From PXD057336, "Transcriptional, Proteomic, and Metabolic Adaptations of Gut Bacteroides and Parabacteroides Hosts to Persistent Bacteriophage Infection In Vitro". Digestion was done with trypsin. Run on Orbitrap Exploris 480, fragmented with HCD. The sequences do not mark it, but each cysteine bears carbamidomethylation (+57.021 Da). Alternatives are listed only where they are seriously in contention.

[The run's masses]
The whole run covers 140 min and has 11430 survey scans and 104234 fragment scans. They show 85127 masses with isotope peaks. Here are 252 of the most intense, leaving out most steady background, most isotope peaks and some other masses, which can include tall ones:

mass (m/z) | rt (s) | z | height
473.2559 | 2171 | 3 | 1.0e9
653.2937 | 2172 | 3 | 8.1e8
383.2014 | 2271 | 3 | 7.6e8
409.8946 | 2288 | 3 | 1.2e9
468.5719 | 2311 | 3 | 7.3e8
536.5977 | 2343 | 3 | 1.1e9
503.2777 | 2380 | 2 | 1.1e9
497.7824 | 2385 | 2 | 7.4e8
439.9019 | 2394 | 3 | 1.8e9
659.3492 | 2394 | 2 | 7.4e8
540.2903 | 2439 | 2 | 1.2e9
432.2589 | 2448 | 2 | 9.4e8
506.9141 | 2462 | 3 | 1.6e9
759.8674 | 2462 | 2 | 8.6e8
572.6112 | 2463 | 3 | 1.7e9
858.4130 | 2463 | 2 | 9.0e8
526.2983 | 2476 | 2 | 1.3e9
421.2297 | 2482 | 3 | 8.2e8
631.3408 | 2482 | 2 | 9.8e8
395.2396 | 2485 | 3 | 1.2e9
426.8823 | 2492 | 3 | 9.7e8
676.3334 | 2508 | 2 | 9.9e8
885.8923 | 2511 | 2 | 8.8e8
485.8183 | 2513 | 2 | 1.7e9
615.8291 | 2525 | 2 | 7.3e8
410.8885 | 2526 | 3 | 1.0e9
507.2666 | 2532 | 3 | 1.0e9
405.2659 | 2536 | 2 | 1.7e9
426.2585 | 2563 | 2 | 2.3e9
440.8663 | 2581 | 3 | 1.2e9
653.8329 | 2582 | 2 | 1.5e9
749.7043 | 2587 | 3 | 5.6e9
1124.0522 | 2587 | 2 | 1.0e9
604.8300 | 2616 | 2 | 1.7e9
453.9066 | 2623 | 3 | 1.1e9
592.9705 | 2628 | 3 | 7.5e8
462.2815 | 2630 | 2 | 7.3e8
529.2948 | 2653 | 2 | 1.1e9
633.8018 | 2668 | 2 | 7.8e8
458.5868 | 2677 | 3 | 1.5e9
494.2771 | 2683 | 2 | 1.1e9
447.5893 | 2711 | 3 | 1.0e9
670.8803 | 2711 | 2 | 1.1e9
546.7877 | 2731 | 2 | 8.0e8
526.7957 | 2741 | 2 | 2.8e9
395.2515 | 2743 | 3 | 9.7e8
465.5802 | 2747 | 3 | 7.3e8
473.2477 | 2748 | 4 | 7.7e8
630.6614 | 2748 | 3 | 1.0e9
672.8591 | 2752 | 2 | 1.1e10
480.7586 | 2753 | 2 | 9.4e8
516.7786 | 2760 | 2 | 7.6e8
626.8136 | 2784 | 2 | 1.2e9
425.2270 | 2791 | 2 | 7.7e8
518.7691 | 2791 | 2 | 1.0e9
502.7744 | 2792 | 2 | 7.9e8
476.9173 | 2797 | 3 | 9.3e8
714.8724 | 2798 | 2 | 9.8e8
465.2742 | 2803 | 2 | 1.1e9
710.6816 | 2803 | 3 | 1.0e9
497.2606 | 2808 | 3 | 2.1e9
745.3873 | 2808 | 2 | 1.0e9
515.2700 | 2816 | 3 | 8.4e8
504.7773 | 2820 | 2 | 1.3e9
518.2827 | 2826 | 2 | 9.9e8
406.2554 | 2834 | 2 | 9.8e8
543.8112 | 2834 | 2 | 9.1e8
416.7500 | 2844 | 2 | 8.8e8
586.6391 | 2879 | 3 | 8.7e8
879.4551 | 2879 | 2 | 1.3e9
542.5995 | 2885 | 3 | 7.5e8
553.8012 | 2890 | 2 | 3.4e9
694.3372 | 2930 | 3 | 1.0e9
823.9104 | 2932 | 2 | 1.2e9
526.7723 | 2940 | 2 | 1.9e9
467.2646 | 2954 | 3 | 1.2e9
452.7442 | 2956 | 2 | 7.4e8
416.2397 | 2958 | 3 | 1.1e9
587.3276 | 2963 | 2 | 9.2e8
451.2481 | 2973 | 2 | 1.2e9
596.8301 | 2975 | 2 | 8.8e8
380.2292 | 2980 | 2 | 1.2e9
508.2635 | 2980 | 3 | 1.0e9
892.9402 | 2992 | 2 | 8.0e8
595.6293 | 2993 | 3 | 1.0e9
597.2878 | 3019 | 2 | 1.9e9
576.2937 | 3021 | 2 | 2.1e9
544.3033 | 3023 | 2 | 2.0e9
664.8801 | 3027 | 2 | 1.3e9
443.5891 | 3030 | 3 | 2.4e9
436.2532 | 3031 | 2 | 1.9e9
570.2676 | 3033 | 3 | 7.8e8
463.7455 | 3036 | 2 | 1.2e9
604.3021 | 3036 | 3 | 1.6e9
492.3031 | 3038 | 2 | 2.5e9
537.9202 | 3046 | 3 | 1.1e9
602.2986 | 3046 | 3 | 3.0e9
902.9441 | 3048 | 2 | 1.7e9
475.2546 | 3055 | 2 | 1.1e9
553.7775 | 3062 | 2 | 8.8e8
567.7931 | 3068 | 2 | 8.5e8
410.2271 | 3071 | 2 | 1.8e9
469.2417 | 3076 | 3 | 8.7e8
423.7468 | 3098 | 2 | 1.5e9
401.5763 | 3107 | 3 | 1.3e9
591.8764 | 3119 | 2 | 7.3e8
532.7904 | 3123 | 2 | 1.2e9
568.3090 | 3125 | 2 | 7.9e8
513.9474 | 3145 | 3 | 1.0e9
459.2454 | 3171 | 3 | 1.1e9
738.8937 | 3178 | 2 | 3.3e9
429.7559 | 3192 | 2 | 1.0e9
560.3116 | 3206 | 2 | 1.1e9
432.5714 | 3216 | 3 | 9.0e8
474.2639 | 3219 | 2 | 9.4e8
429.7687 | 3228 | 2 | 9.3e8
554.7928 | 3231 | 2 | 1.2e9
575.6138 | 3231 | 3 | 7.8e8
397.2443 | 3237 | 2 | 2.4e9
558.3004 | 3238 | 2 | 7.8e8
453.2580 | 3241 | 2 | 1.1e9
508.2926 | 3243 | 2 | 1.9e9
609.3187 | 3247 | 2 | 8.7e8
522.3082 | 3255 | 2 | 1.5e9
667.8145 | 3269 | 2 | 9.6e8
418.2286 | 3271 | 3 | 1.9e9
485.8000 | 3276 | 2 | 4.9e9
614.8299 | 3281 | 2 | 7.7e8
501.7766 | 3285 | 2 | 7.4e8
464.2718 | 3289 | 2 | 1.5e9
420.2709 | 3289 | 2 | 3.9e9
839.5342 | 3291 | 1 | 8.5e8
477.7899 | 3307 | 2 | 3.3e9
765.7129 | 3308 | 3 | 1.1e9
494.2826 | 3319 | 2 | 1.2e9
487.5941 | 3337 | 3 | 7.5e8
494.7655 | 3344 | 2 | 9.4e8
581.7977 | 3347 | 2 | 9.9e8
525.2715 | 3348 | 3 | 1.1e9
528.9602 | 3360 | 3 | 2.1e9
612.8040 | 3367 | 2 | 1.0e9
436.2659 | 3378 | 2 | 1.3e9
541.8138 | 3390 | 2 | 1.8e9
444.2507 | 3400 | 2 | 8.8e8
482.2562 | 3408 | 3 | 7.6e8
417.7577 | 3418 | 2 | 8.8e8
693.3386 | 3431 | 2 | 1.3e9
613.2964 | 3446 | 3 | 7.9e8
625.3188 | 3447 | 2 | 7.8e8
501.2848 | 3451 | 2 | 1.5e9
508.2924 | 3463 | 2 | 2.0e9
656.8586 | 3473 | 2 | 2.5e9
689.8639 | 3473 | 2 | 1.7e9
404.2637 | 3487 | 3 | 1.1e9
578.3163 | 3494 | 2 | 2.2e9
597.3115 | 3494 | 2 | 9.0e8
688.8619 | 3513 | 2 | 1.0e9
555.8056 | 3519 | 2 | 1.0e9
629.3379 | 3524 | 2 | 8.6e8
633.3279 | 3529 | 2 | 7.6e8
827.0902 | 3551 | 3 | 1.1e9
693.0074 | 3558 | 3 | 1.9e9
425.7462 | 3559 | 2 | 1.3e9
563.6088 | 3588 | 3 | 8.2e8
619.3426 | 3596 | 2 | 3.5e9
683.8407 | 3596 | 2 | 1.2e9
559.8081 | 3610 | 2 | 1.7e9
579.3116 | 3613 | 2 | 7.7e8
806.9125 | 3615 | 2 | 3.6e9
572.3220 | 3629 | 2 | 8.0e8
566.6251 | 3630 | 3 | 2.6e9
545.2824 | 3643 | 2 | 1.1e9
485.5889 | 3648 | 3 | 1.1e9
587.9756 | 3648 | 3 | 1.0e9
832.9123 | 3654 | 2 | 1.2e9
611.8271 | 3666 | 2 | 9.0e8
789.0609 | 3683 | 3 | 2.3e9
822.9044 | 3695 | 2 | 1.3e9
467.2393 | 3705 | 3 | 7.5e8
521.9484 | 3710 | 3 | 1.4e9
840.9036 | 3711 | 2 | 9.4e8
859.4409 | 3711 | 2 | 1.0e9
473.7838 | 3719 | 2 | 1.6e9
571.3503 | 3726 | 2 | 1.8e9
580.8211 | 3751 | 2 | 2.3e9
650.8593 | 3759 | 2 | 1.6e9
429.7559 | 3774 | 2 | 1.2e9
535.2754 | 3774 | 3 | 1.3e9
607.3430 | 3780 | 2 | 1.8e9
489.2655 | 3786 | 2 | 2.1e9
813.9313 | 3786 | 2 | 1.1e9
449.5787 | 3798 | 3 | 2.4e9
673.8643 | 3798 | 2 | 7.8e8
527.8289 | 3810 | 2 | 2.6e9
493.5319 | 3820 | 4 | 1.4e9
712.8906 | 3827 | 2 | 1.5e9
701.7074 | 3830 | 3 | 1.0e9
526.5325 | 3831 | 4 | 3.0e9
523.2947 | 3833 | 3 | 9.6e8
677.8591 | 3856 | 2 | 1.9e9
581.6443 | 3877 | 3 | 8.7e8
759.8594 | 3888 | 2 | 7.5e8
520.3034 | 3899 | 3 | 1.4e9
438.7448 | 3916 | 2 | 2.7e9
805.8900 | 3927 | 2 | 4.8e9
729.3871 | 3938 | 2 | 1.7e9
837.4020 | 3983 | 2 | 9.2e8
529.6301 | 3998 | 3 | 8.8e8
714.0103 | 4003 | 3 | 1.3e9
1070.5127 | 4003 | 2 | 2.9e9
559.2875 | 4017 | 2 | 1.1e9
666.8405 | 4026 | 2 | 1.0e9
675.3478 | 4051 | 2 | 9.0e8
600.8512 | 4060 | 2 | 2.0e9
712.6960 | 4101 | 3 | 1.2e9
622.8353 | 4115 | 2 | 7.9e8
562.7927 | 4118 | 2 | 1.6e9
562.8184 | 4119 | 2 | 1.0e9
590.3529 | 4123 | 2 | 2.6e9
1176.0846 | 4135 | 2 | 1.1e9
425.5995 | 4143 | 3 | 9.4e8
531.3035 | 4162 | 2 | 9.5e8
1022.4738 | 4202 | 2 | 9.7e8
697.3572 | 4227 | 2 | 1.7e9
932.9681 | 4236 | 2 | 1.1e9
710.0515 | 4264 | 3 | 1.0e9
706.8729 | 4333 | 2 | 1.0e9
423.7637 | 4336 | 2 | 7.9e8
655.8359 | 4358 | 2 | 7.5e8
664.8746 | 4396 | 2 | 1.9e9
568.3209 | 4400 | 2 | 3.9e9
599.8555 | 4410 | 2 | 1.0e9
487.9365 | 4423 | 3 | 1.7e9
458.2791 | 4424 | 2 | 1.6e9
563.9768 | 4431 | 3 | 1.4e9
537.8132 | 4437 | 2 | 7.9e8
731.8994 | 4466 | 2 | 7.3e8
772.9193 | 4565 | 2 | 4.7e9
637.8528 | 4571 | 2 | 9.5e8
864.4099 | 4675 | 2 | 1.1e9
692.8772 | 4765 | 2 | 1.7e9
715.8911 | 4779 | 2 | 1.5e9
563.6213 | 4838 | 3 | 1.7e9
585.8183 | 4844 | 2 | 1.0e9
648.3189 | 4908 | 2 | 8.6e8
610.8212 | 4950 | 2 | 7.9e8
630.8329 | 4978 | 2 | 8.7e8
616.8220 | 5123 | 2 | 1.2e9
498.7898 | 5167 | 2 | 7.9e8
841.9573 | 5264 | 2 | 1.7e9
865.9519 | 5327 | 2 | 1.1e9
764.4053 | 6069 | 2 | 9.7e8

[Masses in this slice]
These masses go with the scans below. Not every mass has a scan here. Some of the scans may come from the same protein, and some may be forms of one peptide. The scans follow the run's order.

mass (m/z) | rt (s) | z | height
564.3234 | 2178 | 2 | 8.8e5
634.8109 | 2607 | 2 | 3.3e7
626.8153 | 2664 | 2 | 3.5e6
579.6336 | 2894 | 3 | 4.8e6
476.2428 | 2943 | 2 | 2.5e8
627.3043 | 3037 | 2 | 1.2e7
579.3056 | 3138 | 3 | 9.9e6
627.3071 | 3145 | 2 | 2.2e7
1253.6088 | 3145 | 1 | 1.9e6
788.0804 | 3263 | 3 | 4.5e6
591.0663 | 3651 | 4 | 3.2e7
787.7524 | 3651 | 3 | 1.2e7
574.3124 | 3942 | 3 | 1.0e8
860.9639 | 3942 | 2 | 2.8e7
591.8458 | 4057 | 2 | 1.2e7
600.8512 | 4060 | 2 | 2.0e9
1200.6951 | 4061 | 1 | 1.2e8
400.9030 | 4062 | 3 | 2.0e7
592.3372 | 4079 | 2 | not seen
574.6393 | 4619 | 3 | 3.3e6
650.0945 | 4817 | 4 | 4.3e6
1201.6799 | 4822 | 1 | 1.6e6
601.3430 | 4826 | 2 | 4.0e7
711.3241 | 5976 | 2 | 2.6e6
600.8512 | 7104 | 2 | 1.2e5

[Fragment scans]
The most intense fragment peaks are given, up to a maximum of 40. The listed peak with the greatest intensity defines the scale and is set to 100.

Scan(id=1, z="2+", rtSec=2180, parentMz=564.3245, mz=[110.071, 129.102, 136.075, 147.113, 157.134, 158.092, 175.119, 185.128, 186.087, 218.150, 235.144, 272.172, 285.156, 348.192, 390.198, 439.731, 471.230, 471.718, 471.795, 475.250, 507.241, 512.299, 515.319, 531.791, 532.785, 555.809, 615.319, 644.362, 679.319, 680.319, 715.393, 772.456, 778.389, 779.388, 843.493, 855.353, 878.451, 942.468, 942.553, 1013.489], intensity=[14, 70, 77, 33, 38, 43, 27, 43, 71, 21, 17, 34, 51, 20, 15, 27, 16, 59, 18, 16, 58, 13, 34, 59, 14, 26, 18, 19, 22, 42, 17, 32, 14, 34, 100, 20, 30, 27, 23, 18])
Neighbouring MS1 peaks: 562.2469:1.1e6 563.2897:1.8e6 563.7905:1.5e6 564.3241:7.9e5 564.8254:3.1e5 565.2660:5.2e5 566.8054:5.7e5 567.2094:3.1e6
Call: NAVAKEPSLAK, 0.99
Labelled peaks: 129.10: y1-18 | 147.11: y1 | 158.09: a2 | 186.09: b2 | 218.15: y2 | 285.16: b3 | 515.32: y5 | 555.81: parent-17^2+ | 644.36: y6 | 772.46: y7 | 843.49: y8 | 942.55: y9

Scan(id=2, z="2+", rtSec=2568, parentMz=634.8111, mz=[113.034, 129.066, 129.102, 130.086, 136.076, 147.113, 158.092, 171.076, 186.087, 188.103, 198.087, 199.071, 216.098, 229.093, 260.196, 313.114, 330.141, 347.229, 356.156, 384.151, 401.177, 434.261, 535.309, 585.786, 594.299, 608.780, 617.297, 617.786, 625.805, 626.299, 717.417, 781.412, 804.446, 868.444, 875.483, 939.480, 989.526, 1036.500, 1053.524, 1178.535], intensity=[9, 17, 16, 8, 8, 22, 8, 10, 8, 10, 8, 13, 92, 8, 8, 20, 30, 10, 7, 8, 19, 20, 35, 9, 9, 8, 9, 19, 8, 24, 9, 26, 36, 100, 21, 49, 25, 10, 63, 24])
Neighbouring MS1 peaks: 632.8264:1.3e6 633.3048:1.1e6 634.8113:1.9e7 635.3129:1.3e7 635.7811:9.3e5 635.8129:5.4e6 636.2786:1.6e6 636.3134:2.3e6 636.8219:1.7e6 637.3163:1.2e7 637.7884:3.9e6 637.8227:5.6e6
Call: TNNASM[+15.9949]VTSSLK, 0.99
Labelled peaks: 129.10: y1-18 | 130.09: y1-17 | 147.11: y1 | 158.09: int(NA-28) | 186.09: int(NA) | 188.10: a2 | 198.09: b2-18 | 199.07: b2-17 | 216.10: b2 | 229.09: int(NN) | 260.20: y2 | 313.11: b3-17 | 330.14: b3 | 347.23: y3 | 384.15: b4-17 | 401.18: b4 | 434.26: y4 | 535.31: y5 | 625.81: parent-18^2+ | 626.30: parent-17^2+ | 717.42: y7-64 | 781.41: y7 | 804.45: y8-64 | 868.44: y8 | 875.48: y9-64 | 939.48: y9 | 989.53: y10-64 | 1036.50: y10-17 | 1053.52: y10

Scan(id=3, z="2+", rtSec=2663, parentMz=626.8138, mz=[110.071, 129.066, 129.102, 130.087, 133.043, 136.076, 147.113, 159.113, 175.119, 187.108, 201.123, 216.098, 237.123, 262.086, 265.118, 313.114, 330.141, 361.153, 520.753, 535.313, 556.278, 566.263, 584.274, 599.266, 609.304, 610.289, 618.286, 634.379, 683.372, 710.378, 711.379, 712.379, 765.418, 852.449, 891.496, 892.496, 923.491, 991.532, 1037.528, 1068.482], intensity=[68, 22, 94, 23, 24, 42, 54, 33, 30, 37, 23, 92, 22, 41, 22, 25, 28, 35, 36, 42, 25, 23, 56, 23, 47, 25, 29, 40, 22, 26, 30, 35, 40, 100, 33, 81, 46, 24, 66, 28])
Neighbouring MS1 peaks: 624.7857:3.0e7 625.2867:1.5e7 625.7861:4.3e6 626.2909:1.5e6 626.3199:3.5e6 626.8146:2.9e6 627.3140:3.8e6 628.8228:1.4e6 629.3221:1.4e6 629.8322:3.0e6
Against scan 2, the neutral mass is about 15.99 Da lighter. The peaks in common include that scan's b2, b3, y1 and y5. Shifted by that mass: that scan's y7 to 765.42, y8 to 852.45, y9 to 923.49, y10 to 1037.53.
Call: TNNASMVTSSLK, 0.99
Labelled peaks: 129.10: y1-18 | 130.09: y1-17 | 147.11: y1 | 216.10: b2 | 313.11: b3-17 | 330.14: b3 | 535.31: y5 | 634.38: y6 | 765.42: y7 | 852.45: y8 | 923.49: y9 | 1037.53: y10

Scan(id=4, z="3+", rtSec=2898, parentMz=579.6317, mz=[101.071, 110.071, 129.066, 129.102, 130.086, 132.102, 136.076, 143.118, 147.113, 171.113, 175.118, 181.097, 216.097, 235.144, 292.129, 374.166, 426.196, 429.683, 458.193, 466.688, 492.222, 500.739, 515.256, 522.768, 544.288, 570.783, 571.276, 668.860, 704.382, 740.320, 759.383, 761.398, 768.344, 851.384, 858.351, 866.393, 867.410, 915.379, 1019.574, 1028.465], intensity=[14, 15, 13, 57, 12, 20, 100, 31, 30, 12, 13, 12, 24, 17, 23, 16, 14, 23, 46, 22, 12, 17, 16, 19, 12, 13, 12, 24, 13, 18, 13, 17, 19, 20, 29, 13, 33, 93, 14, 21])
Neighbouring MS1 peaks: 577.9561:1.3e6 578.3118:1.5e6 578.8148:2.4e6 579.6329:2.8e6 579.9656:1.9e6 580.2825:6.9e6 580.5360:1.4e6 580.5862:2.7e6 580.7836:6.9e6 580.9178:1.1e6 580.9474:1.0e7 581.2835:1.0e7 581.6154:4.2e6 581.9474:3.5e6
Against scan 3, this peptide measures about 484.26 Da heavier. Shared peaks include that scan's b2 and y1. Shifted by that mass: that scan's y5 to 1019.57 (y10 here).
Call: TNNASMVTSSLKN[+0.9840]AVAK, 0.80 / other, 0.20
Labelled peaks: 129.10: y1-18 | 130.09: y1-17 | 147.11: y1 | 216.10: b2 | 668.86: y13^2+ | 704.38: y14^2+ | 761.40: y15^2+ | 1019.57: y10

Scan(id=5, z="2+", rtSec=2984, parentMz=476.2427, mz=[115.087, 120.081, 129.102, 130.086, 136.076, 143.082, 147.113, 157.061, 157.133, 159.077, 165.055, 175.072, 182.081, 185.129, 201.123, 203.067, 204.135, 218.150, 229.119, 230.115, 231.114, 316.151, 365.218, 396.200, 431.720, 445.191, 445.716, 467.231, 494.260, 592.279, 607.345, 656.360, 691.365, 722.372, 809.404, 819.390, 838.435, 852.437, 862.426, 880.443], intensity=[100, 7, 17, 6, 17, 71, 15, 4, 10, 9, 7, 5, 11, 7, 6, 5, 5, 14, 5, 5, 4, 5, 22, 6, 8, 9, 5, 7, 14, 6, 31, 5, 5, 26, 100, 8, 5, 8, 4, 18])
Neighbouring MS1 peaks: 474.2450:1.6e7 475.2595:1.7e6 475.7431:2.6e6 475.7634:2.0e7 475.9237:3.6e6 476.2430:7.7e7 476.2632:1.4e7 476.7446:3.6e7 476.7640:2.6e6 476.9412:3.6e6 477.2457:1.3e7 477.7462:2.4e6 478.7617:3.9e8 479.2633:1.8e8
Call: AASDLEFAK, 0.99
Labelled peaks: 115.09: a2 | 120.08: imm. F | 129.10: y1-18 | 130.09: y1-17 | 143.08: b2 | 147.11: y1 | 159.08: int(AS) | 175.07: int(SD-28) | 201.12: y2-17 | 203.07: int(SD) | 218.15: y2 | 229.12: int(DL) | 230.12: b3 | 316.15: int(SDL) | 365.22: y3 | 396.20: y7-18^2+ | 431.72: y8-18^2+ | 445.19: int(SDLE) | 494.26: y4 | 607.35: y5 | 722.37: y6 | 809.40: y7 | 862.43: y8-18 | 880.44: y8

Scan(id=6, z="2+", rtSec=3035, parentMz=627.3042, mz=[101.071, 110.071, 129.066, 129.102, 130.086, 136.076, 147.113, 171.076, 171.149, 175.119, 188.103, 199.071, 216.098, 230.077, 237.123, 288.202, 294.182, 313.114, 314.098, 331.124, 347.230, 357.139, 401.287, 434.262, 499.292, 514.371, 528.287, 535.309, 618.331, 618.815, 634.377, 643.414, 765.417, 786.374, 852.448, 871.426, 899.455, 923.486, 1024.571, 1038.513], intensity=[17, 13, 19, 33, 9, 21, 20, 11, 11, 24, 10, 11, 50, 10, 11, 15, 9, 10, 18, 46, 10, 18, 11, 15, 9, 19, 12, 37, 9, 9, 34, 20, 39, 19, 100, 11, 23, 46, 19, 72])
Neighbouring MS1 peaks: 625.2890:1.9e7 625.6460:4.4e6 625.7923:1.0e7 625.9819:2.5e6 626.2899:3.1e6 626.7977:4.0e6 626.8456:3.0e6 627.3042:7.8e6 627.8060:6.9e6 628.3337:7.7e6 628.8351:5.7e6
Compared with scan 3, this peptide measures about 0.98 Da heavier. Recurring here: scan 3's b2, y1, y5, y6, y7, y8 and y9. Moved by the same mass: that scan's b3 to 331.12, y10 to 1038.51.
Call: TNN[+0.9840]ASMVTSSLK, 0.99
Labelled peaks: 129.10: y1-18 | 130.09: y1-17 | 147.11: y1 | 188.10: a2 | 199.07: b2-17 | 216.10: b2 | 230.08: int(NN[+0.9840]) | 313.11: b3-18 | 314.10: b3-17 | 331.12: b3 | 347.23: y3 | 434.26: y4 | 535.31: y5 | 634.38: y6 | 765.42: y7 | 852.45: y8 | 923.49: y9 | 1038.51: y10

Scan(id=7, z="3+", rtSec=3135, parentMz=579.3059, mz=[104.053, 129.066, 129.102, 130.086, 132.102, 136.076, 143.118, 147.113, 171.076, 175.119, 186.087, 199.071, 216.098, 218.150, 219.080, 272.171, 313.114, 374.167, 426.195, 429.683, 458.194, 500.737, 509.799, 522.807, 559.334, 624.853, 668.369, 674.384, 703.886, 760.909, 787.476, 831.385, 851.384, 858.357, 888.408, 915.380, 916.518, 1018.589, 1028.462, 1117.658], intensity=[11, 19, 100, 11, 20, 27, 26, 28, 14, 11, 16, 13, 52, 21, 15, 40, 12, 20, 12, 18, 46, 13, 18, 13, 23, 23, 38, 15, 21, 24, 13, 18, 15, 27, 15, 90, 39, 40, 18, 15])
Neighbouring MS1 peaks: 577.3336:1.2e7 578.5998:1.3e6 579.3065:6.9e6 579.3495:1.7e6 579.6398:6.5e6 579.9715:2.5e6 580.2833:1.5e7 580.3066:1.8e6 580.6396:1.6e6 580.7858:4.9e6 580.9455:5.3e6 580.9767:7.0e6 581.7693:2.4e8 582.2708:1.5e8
Compared with scan 3, this peptide measures about 483.28 Da heavier. Recurring here: that scan's b2 and y1. Moved by the same mass: scan 3's y5 to 1018.59 (y10 here), y6 to 1117.66 (y11 here).
Call: TNNASMVTSSLKNAVAK, 0.99
Labelled peaks: 104.05: imm. M | 129.10: y1-18 | 130.09: y1-17 | 147.11: y1 | 199.07: b2-17 | 216.10: b2 | 218.15: y2 | 313.11: b3-17 | 509.80: y10^2+ | 559.33: y11^2+ | 624.85: y12^2+ | 668.37: y13^2+ | 703.89: y14^2+ | 760.91: y15^2+ | 1018.59: y10 | 1117.66: y11

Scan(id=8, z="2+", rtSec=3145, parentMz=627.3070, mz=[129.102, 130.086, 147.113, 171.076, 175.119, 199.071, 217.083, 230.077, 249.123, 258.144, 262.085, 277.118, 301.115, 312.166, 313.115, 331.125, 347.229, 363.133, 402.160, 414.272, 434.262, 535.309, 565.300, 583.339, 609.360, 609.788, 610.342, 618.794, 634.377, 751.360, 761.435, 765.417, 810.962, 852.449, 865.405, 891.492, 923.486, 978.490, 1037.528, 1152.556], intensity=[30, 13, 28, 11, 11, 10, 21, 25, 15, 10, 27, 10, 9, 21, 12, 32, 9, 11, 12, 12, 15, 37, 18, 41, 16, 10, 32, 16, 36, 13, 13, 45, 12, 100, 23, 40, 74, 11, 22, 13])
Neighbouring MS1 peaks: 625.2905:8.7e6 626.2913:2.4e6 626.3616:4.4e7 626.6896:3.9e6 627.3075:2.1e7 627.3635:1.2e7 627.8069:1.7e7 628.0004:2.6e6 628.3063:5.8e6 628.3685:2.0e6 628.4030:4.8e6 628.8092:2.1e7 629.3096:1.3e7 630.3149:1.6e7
The same precursor as scan 6, but 2 min later. A modification may sit on another residue here, which would move the fragments between the two sites. Recurring here: scan 6's y1, y3, y4, y5, y6, y7, y8 and y9.
Call: TN[+0.9840]NASMVTSSLK, 0.99
Labelled peaks: 129.10: y1-18 | 130.09: y1-17 | 147.11: y1 | 199.07: b2-18 | 217.08: b2 | 230.08: int(N[+0.9840]N) | 301.12: int(N[+0.9840]NA) | 313.12: b3-18 | 331.13: b3 | 347.23: y3 | 402.16: b4 | 434.26: y4 | 535.31: y5 | 618.79: parent-17^2+ | 634.38: y6 | 765.42: y7 | 852.45: y8 | 923.49: y9 | 1037.53: y10 | 1152.56: y11

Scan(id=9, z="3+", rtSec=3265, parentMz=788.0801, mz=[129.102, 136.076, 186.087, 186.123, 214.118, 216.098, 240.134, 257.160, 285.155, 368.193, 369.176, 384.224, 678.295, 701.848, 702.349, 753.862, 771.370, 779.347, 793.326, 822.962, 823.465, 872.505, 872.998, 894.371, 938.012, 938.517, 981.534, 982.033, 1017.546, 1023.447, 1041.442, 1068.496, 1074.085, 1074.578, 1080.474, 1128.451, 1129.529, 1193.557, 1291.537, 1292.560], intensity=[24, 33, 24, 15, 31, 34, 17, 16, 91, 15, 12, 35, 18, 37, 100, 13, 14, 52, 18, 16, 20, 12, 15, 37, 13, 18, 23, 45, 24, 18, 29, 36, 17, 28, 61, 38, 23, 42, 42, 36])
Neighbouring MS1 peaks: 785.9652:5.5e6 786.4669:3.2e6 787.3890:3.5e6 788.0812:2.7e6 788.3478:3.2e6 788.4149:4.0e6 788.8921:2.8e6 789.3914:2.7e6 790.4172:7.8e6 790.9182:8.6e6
Call: TNNASMVTSSLKN[+0.9840]AVAKEPSLAK, 0.35 / other, 0.65
Labelled peaks: 129.10: y1-18 | 216.10: b2 | 701.85: b14-18^2+ | 822.96: y16^2+ | 823.47: y16^2+ 13C | 872.51: y17^2+ | 938.01: y18^2+ | 938.52: y18^2+ 13C | 981.53: y19^2+ | 982.03: y19^2+ 13C | 1074.09: y21^2+ | 1074.58: y21^2+ 13C

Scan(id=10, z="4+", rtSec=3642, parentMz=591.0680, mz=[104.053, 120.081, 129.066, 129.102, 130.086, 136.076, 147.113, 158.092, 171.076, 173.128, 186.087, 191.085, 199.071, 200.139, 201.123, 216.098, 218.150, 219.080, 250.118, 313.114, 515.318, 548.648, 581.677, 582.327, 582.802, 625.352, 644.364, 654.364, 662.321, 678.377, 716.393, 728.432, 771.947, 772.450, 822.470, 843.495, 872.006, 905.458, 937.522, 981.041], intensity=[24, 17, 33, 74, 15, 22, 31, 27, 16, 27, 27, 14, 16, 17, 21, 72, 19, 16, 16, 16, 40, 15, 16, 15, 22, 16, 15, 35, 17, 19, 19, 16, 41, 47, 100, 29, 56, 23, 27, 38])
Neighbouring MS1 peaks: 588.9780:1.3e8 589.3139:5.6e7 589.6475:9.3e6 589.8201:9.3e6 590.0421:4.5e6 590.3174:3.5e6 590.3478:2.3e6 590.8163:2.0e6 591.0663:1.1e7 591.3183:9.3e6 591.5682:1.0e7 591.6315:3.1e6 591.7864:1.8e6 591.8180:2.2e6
Against scan 7, the neutral mass is about 625.35 Da heavier. The peaks in common include scan 7's b2, y1 and y2. Shifted by that mass, divided by the ion's charge: scan 7's y10^2+ to 822.47 (y16^2+ here), y11^2+ to 872.01 (y17^2+ here), y12^2+ to 937.52 (y18^2+ here), y13^2+ to 981.04 (y19^2+ here).
Call: TNNASMVTSSLKNAVAKEPSLAK, 0.99
Labelled peaks: 104.05: imm. M | 129.10: y1-18 | 130.09: y1-17 | 147.11: y1 | 158.09: int(NA-28) | 186.09: int(NA) | 191.09: int(SM-28) | 199.07: b2-17 | 200.14: y2-18 | 201.12: y2-17 | 216.10: b2 | 218.15: y2 | 219.08: int(SM) | 313.11: b3-17 | 515.32: y5 | 548.65: y16^3+ | 581.68: y17^3+ | 625.35: y18^3+ | 644.36: y6 | 654.36: y19^3+ | 728.43: y14^2+ | 771.95: y15^2+ | 772.45: y7 | 822.47: y16^2+ | 843.50: y8 | 872.01: y17^2+ | 937.52: y18^2+ | 981.04: y19^2+

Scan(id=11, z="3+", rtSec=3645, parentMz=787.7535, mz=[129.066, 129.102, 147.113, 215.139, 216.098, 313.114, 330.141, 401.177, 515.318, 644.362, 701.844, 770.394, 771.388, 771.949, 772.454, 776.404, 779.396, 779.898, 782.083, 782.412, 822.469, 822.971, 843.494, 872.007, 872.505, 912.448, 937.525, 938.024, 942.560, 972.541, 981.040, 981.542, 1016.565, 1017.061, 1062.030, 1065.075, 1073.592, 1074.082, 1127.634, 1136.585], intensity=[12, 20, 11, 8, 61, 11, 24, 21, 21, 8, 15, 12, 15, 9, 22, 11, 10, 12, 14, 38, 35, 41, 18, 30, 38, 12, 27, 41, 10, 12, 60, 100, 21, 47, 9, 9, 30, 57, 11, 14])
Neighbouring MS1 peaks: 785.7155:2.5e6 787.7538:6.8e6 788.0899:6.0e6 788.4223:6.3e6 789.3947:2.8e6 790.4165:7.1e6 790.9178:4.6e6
The same neutral mass as scan 10, in a different charge state and at about the same time. The peaks in common include that scan's y6, y7, y8, y15^2+, y16^2+, y17^2+, y18^2+ and y19^2+.
Call: TNNASMVTSSLKNAVAKEPSLAK, 0.99
Labelled peaks: 129.10: y1-18 | 147.11: y1 | 216.10: b2 | 313.11: b3-17 | 330.14: b3 | 401.18: b4 | 515.32: y5 | 644.36: y6 | 771.95: y15^2+ | 772.45: y7 | 782.08: parent-17^3+ | 782.41: parent-17^3+ 13C | 822.47: y16^2+ | 822.97: y16^2+ 13C | 843.49: y8 | 872.01: y17^2+ | 872.51: y17^2+ 13C | 937.53: y18^2+ | 938.02: y18^2+ 13C | 942.56: y9 | 981.04: y19^2+ | 981.54: y19^2+ 13C | 1016.57: y20^2+ | 1017.06: y20^2+ 13C | 1065.08: y21-17^2+ | 1127.63: y11

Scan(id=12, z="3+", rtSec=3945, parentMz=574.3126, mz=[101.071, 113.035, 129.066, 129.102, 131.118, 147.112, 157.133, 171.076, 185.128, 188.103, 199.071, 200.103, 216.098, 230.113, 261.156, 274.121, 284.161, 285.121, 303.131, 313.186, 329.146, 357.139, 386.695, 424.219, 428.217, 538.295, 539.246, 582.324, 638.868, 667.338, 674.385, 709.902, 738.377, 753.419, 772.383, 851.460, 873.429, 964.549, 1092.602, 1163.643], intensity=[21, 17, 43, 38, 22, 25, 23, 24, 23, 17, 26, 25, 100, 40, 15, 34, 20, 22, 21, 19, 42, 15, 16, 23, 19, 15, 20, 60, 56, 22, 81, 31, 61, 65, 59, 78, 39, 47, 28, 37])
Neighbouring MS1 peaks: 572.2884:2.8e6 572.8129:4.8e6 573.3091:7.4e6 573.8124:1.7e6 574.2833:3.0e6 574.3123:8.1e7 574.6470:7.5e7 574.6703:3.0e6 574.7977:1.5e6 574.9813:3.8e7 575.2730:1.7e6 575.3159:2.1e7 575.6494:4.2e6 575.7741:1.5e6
Call: TNSAALAQILAKDYNK, 0.99
Labelled peaks: 101.07: imm. Q | 129.10: y1-18 | 147.11: y1 | 157.13: int(AL-28) | 185.13: int(AL) | 188.10: a2 | 199.07: b2-17 | 200.10: int(AQ) | 216.10: b2 | 230.11: int(SAA) | 261.16: y2 | 285.12: b3-18 | 303.13: b3 | 313.19: int(LAQ) | 357.14: b4-17 | 424.22: y3 | 538.30: y9-17^2+ | 539.25: y4 | 582.32: y10^2+ | 638.87: y11^2+ | 667.34: y5 | 674.39: y12^2+ | 709.90: y13^2+ | 738.38: y6 | 753.42: y14^2+ | 851.46: y7 | 964.55: y8 | 1092.60: y9 | 1163.64: y10

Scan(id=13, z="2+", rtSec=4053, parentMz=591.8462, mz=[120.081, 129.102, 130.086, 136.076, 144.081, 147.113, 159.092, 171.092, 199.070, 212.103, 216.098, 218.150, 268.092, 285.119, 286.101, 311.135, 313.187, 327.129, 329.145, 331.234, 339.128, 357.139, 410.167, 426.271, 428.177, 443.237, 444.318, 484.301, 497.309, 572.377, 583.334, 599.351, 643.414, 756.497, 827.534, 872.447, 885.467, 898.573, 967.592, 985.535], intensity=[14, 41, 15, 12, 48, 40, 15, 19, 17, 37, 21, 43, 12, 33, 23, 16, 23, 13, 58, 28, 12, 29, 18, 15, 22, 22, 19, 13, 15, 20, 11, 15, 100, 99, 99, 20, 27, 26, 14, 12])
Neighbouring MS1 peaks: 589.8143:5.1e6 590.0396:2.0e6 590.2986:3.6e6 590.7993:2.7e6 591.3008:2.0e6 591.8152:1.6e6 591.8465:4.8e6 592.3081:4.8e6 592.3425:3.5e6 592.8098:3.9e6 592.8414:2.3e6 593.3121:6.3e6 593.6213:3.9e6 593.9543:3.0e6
Against scan 12, this peptide measures about 538.24 Da lighter. Shared peaks include that scan's b2 and y1. Moved by the same mass, divided by the ion's charge: that scan's y14^2+ to 484.30 (y10^2+ here).
Call: TNS[-18.0106]AALAQILAK, 0.90
Labelled peaks: 129.10: y1-18 | 130.09: y1-17 | 147.11: y1 | 199.07: b2-17 | 212.10: int(S[-18.0106]AA) | 216.10: b2 | 218.15: y2 | 268.09: b3-17 | 285.12: b3 | 313.19: int(LAQ) | 331.23: y3 | 339.13: b4-17 | 410.17: b5-17 | 426.27: int(LAQI) | 444.32: y4 | 484.30: y10^2+ | 572.38: y5 | 583.33: parent-17^2+ | 643.41: y6 | 756.50: y7 | 827.53: y8 | 898.57: y9 | 967.59: y10

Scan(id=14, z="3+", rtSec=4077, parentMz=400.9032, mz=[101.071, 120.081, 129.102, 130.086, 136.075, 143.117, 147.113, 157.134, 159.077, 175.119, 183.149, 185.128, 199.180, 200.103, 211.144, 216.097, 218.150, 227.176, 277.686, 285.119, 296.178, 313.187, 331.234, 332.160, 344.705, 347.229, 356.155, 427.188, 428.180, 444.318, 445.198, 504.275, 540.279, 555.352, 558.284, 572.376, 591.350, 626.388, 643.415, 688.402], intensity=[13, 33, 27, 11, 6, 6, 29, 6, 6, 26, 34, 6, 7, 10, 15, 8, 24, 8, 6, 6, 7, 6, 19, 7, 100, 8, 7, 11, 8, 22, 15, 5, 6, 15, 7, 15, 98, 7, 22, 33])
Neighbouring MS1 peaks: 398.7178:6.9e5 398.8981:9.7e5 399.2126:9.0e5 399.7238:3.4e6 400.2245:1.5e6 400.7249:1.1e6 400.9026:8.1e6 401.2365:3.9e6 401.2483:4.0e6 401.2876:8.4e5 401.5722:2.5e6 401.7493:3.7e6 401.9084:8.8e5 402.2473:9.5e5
Compared with scan 13, this peptide measures about 18.01 Da heavier. The peaks in common include that scan's b2, y1, y2, y3, y4, y5 and y6.
Call: TNSAALAQILAK, 0.99
Labelled peaks: 101.07: imm. Q | 129.10: y1-18 | 130.09: y1-17 | 147.11: y1 | 216.10: b2 | 218.15: y2 | 285.12: b3-18 | 313.19: int(LAQ) | 331.23: y3 | 356.16: b4-18 | 427.19: b5-18 | 428.18: b5-17 | 444.32: y4 | 445.20: b5 | 540.28: b6-18 | 555.35: y5-17 | 558.28: b6 | 572.38: y5 | 626.39: y6-17 | 643.42: y6

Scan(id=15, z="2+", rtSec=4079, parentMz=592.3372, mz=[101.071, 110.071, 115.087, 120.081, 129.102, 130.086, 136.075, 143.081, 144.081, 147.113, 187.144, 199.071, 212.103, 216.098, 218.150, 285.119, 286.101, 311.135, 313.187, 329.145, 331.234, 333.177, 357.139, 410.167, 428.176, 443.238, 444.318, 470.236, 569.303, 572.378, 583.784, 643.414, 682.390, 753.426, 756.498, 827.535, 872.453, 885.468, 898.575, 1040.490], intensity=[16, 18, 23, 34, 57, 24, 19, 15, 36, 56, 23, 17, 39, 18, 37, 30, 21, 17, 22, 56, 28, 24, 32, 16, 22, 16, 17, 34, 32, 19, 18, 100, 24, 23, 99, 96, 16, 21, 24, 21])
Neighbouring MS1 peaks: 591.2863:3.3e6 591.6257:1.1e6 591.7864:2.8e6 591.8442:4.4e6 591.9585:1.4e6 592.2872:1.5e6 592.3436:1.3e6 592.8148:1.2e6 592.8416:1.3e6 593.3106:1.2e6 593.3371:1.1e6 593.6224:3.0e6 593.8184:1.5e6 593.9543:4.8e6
Against scan 14, this peptide measures about 17.03 Da lighter. Shared peaks include scan 14's y1, y2, y3, y4, y5 and y6. Moved by the same mass: that scan's b2 to 199.07, b5 to 428.18.
Call: TN[-17.0265]SAALAQILAK, 0.55 / other, 0.45
Labelled peaks: 101.07: imm. Q | 115.09: int(AA-28) | 129.10: y1-18 | 130.09: y1-17 | 143.08: int(AA) | 147.11: y1 | 199.07: b2 | 218.15: y2 | 286.10: b3 | 313.19: int(LAQ) | 329.15: a4 | 331.23: y3 | 357.14: b4 | 410.17: b5-18 | 428.18: b5 | 444.32: y4 | 572.38: y5 | 643.41: y6 | 756.50: y7 | 827.54: y8 | 898.58: y9

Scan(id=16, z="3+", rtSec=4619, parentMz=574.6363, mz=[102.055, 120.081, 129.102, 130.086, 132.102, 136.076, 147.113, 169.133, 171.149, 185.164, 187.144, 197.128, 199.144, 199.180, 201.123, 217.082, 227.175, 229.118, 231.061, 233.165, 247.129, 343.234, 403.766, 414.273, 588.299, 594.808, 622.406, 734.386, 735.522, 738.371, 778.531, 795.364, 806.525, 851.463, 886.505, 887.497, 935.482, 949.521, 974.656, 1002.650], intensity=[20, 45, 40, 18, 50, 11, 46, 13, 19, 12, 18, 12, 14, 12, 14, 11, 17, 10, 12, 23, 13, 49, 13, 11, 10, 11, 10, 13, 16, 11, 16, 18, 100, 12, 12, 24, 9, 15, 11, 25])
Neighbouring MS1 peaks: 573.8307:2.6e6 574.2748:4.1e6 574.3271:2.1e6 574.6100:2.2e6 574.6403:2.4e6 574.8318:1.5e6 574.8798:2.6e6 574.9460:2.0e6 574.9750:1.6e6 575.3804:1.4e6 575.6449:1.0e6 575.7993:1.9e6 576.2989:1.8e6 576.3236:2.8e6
Compared with scan 12, this peptide measures about 0.97 Da heavier. Recurring here: that scan's y1, y6 and y7.
Call: TN[+0.9840]SAALAQILAKDYNK, 0.70 / other, 0.30
Labelled peaks: 129.10: y1-18 | 130.09: y1-17 | 136.08: imm. Y | 147.11: y1 | 217.08: b2 | 738.37: y6 | 851.46: y7

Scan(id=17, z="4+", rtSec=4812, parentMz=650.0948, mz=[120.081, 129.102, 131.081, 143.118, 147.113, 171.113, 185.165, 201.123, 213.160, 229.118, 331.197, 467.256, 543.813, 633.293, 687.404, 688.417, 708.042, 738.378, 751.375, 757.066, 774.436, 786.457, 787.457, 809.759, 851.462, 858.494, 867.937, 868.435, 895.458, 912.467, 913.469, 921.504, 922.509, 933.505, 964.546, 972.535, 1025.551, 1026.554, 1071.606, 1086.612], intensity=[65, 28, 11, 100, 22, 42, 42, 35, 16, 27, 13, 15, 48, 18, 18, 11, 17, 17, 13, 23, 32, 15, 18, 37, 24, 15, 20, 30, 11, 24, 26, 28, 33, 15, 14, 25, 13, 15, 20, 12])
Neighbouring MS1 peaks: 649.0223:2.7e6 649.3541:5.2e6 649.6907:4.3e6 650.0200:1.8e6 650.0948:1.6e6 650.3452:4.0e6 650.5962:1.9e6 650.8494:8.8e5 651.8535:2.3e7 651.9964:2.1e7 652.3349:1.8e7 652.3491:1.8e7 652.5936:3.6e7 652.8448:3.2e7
Relative to scan 12, this peptide measures about 876.43 Da heavier. Recurring here: that scan's y1, y6, y7 and y8.
Call: AVSAFGDTKTNSAALAQILAKDYNK, 0.90
Labelled peaks: 120.08: imm. F | 129.10: y1-18 | 131.08: y2^2+ | 143.12: a2 | 147.11: y1 | 171.11: b2 | 708.04: y20^3+ | 738.38: y6 | 757.07: y21^3+ | 809.76: y23^3+ | 851.46: y7 | 964.55: y8
Apparently also in the isolation window: EVDKETPIIFSSGLVSPK (3+, m/z 649.36): 229.12: b2 | 331.20: y3 | 687.40: y7 | 774.44: y8 | 912.47: b8 | 921.50: y9 | 1025.55: b9

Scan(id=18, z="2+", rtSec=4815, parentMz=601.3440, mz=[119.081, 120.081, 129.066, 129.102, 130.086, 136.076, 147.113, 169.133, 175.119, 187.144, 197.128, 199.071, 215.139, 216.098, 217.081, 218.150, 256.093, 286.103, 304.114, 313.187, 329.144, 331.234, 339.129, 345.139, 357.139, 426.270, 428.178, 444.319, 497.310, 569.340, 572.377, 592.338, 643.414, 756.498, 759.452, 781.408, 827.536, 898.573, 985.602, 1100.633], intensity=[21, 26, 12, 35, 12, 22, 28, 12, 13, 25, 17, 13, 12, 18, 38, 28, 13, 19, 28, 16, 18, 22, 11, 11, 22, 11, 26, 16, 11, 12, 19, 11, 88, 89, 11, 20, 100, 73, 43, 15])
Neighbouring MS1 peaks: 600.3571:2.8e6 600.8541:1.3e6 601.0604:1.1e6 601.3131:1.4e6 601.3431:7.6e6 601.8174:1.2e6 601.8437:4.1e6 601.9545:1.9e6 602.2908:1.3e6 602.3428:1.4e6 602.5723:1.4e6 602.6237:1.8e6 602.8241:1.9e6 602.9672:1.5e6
Against scan 14, this peptide measures about 0.99 Da heavier. The peaks in common include that scan's y1, y2, y3, y4, y5 and y6. Moved by the same mass: that scan's b2 to 217.08.
Call: TN[+0.9840]SAALAQILAK, 0.98
Labelled peaks: 129.10: y1-18 | 130.09: y1-17 | 147.11: y1 | 199.07: b2-18 | 217.08: b2 | 218.15: y2 | 286.10: b3-18 | 304.11: b3 | 313.19: int(LAQ) | 331.23: y3 | 345.14: int(N[+0.9840]SAA) | 357.14: b4-18 | 426.27: int(LAQI) | 428.18: b5-18 | 444.32: y4 | 572.38: y5 | 592.34: parent-18^2+ | 643.41: y6 | 756.50: y7 | 827.54: y8 | 898.57: y9 | 985.60: y10 | 1100.63: y11

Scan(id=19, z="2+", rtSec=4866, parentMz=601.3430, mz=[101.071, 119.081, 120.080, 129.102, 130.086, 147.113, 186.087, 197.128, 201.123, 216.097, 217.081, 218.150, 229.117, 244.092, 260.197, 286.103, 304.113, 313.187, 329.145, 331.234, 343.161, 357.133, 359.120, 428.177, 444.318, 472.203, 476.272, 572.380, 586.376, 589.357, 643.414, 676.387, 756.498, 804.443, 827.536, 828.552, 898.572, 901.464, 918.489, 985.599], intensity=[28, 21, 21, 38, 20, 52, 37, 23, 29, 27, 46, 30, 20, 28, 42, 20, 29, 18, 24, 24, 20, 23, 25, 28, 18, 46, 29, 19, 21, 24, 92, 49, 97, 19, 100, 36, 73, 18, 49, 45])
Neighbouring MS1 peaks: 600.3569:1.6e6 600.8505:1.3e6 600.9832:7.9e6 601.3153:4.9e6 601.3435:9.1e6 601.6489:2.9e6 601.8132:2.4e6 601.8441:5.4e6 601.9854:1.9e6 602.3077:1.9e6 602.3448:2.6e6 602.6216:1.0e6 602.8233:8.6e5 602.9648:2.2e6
The same precursor as scan 18. Recurring here: scan 18's y3, y4, y5, y6, y7, y8, y9 and y10.
Call: TN[+0.9840]SAALAQILAK, 0.95
Labelled peaks: 101.07: imm. Q | 129.10: y1-18 | 130.09: y1-17 | 147.11: y1 | 201.12: y2-17 | 217.08: b2 | 218.15: y2 | 286.10: b3-18 | 304.11: b3 | 313.19: int(LAQ) | 331.23: y3 | 428.18: b5-18 | 444.32: y4 | 572.38: y5 | 643.41: y6 | 756.50: y7 | 827.54: y8 | 898.57: y9 | 985.60: y10

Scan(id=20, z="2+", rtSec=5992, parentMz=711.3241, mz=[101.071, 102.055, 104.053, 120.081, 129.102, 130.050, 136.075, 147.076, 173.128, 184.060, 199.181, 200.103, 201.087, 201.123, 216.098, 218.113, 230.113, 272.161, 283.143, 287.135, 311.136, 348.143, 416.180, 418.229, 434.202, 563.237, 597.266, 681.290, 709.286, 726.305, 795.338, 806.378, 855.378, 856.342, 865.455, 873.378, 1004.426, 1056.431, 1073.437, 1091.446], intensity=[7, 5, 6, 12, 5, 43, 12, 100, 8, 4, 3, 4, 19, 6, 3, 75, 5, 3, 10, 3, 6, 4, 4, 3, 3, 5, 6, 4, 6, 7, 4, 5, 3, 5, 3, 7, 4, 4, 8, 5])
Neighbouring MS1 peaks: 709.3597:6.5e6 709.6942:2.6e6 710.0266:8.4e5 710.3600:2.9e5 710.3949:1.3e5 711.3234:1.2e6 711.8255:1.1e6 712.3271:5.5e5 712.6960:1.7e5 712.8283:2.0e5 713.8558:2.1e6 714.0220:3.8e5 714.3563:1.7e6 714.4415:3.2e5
Call: YFTNAEFMSIAQ, 0.99
Labelled peaks: 101.07: imm. Q | 102.06: imm. E | 104.05: imm. M | 120.08: imm. F | 130.05: y1-17 | 136.08: imm. Y | 147.08: y1 | 173.13: int(SI-28) | 200.10: y2-18 | 201.09: y2-17 | 201.12: int(SI) | 216.10: int(TN) | 218.11: y2 | 272.16: int(SIA) | 283.14: a2 | 287.14: int(TNA) | 311.14: b2 | 416.18: int(TNAE) | 418.23: y4 | 434.20: int(FTNA) | 597.27: b5 | 709.29: b6-17 | 726.31: b6 | 856.34: b7-17 | 873.38: b7 | 1004.43: b8 | 1073.44: b9-18 | 1091.45: b9

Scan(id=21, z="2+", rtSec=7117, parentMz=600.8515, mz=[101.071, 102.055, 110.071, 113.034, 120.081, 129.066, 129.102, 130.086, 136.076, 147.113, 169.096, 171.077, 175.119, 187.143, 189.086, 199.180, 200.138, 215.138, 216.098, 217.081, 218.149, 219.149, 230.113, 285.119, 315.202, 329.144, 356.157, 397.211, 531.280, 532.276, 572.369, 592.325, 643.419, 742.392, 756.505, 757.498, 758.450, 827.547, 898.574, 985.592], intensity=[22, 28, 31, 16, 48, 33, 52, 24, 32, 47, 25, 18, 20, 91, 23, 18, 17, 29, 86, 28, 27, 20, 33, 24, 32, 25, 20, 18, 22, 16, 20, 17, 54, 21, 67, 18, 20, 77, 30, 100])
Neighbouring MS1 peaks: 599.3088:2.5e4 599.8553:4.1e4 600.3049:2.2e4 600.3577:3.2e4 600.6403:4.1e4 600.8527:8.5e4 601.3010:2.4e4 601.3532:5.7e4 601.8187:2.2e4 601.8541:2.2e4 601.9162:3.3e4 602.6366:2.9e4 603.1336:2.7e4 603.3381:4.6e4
The same neutral mass as scan 14, at another charge, but 51 min later. Recurring here: scan 14's b2, y1, y2, y5 and y6.
Call: TNSAALAQILAK, 0.99
Labelled peaks: 101.07: imm. Q | 129.10: y1-18 | 130.09: y1-17 | 147.11: y1 | 200.14: y2-18 | 216.10: b2 | 218.15: y2 | 230.11: int(SAA) | 285.12: b3-18 | 356.16: b4-18 | 572.37: y5 | 643.42: y6 | 756.51: y7 | 827.55: y8 | 898.57: y9 | 985.59: y10

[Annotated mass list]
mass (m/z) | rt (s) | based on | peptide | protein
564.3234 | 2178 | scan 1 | NAVAKEPSLAK | Tetratricopeptide repeat protein (A0A412P5Y6)
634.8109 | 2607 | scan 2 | TNNASM[+15.9949]VTSSLK | Tetratricopeptide repeat protein (A0A412P5Y6)
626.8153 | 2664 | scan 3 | TNNASMVTSSLK | Tetratricopeptide repeat protein (A0A412P5Y6)
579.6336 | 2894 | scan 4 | TNNASMVTSSLKN[+0.9840]AVAK (uncertain) | Tetratricopeptide repeat protein (A0A412P5Y6), if the peptide is right
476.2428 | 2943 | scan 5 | AASDLEFAK | Tetratricopeptide repeat protein (A0A412P5Y6)
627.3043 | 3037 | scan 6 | TNN[+0.9840]ASMVTSSLK | Tetratricopeptide repeat protein (A0A412P5Y6)
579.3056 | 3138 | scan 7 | TNNASMVTSSLKNAVAK | Tetratricopeptide repeat protein (A0A412P5Y6)
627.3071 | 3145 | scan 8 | TN[+0.9840]NASMVTSSLK | Tetratricopeptide repeat protein (A0A412P5Y6)
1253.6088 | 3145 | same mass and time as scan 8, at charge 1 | TN[+0.9840]NASMVTSSLK | Tetratricopeptide repeat protein (A0A412P5Y6)
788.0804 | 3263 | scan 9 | TNNASMVTSSLKN[+0.9840]AVAKEPSLAK (only a guess) | Tetratricopeptide repeat protein (A0A412P5Y6), if the peptide is right
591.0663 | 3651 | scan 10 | TNNASMVTSSLKNAVAKEPSLAK | Tetratricopeptide repeat protein (A0A412P5Y6)
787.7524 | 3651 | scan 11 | TNNASMVTSSLKNAVAKEPSLAK | Tetratricopeptide repeat protein (A0A412P5Y6)
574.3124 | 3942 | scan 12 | TNSAALAQILAKDYNK | Tetratricopeptide repeat protein (A0A412P5Y6)
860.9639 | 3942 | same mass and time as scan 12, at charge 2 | TNSAALAQILAKDYNK | Tetratricopeptide repeat protein (A0A412P5Y6)
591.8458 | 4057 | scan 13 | TNS[-18.0106]AALAQILAK | Tetratricopeptide repeat protein (A0A412P5Y6)
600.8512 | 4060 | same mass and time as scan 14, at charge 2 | TNSAALAQILAK | Tetratricopeptide repeat protein (A0A412P5Y6)
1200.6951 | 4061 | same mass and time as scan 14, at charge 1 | TNSAALAQILAK | Tetratricopeptide repeat protein (A0A412P5Y6)
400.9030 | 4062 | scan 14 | TNSAALAQILAK | Tetratricopeptide repeat protein (A0A412P5Y6)
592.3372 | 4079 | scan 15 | TN[-17.0265]SAALAQILAK (uncertain) | Tetratricopeptide repeat protein (A0A412P5Y6), if the peptide is right
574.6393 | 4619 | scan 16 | TN[+0.9840]SAALAQILAKDYNK (uncertain) | Tetratricopeptide repeat protein (A0A412P5Y6), if the peptide is right
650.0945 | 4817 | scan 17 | AVSAFGDTKTNSAALAQILAKDYNK | Tetratricopeptide repeat protein (A0A412P5Y6)
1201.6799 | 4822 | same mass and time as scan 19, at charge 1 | TN[+0.9840]SAALAQILAK | Tetratricopeptide repeat protein (A0A412P5Y6)
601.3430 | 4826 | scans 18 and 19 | TN[+0.9840]SAALAQILAK | Tetratricopeptide repeat protein (A0A412P5Y6)
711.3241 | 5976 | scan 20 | YFTNAEFMSIAQ | Tetratricopeptide repeat protein (A0A412P5Y6)
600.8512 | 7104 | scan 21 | TNSAALAQILAK | Tetratricopeptide repeat protein (A0A412P5Y6)

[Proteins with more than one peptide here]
- Scans 1, 2, 3, 5, 6, 7, 8, 10, 11, 12, 13, 14, 17, 18, 19, 20 and 21: 9 peptides of Tetratricopeptide repeat protein (DWX27_16610, A0A412P5Y6, Bacteroides intestinalis). These scans cover residues 469-493, 519-541 and 543-563 of its 563 residues. Scans 4, 9, 15 and 16 may belong here too.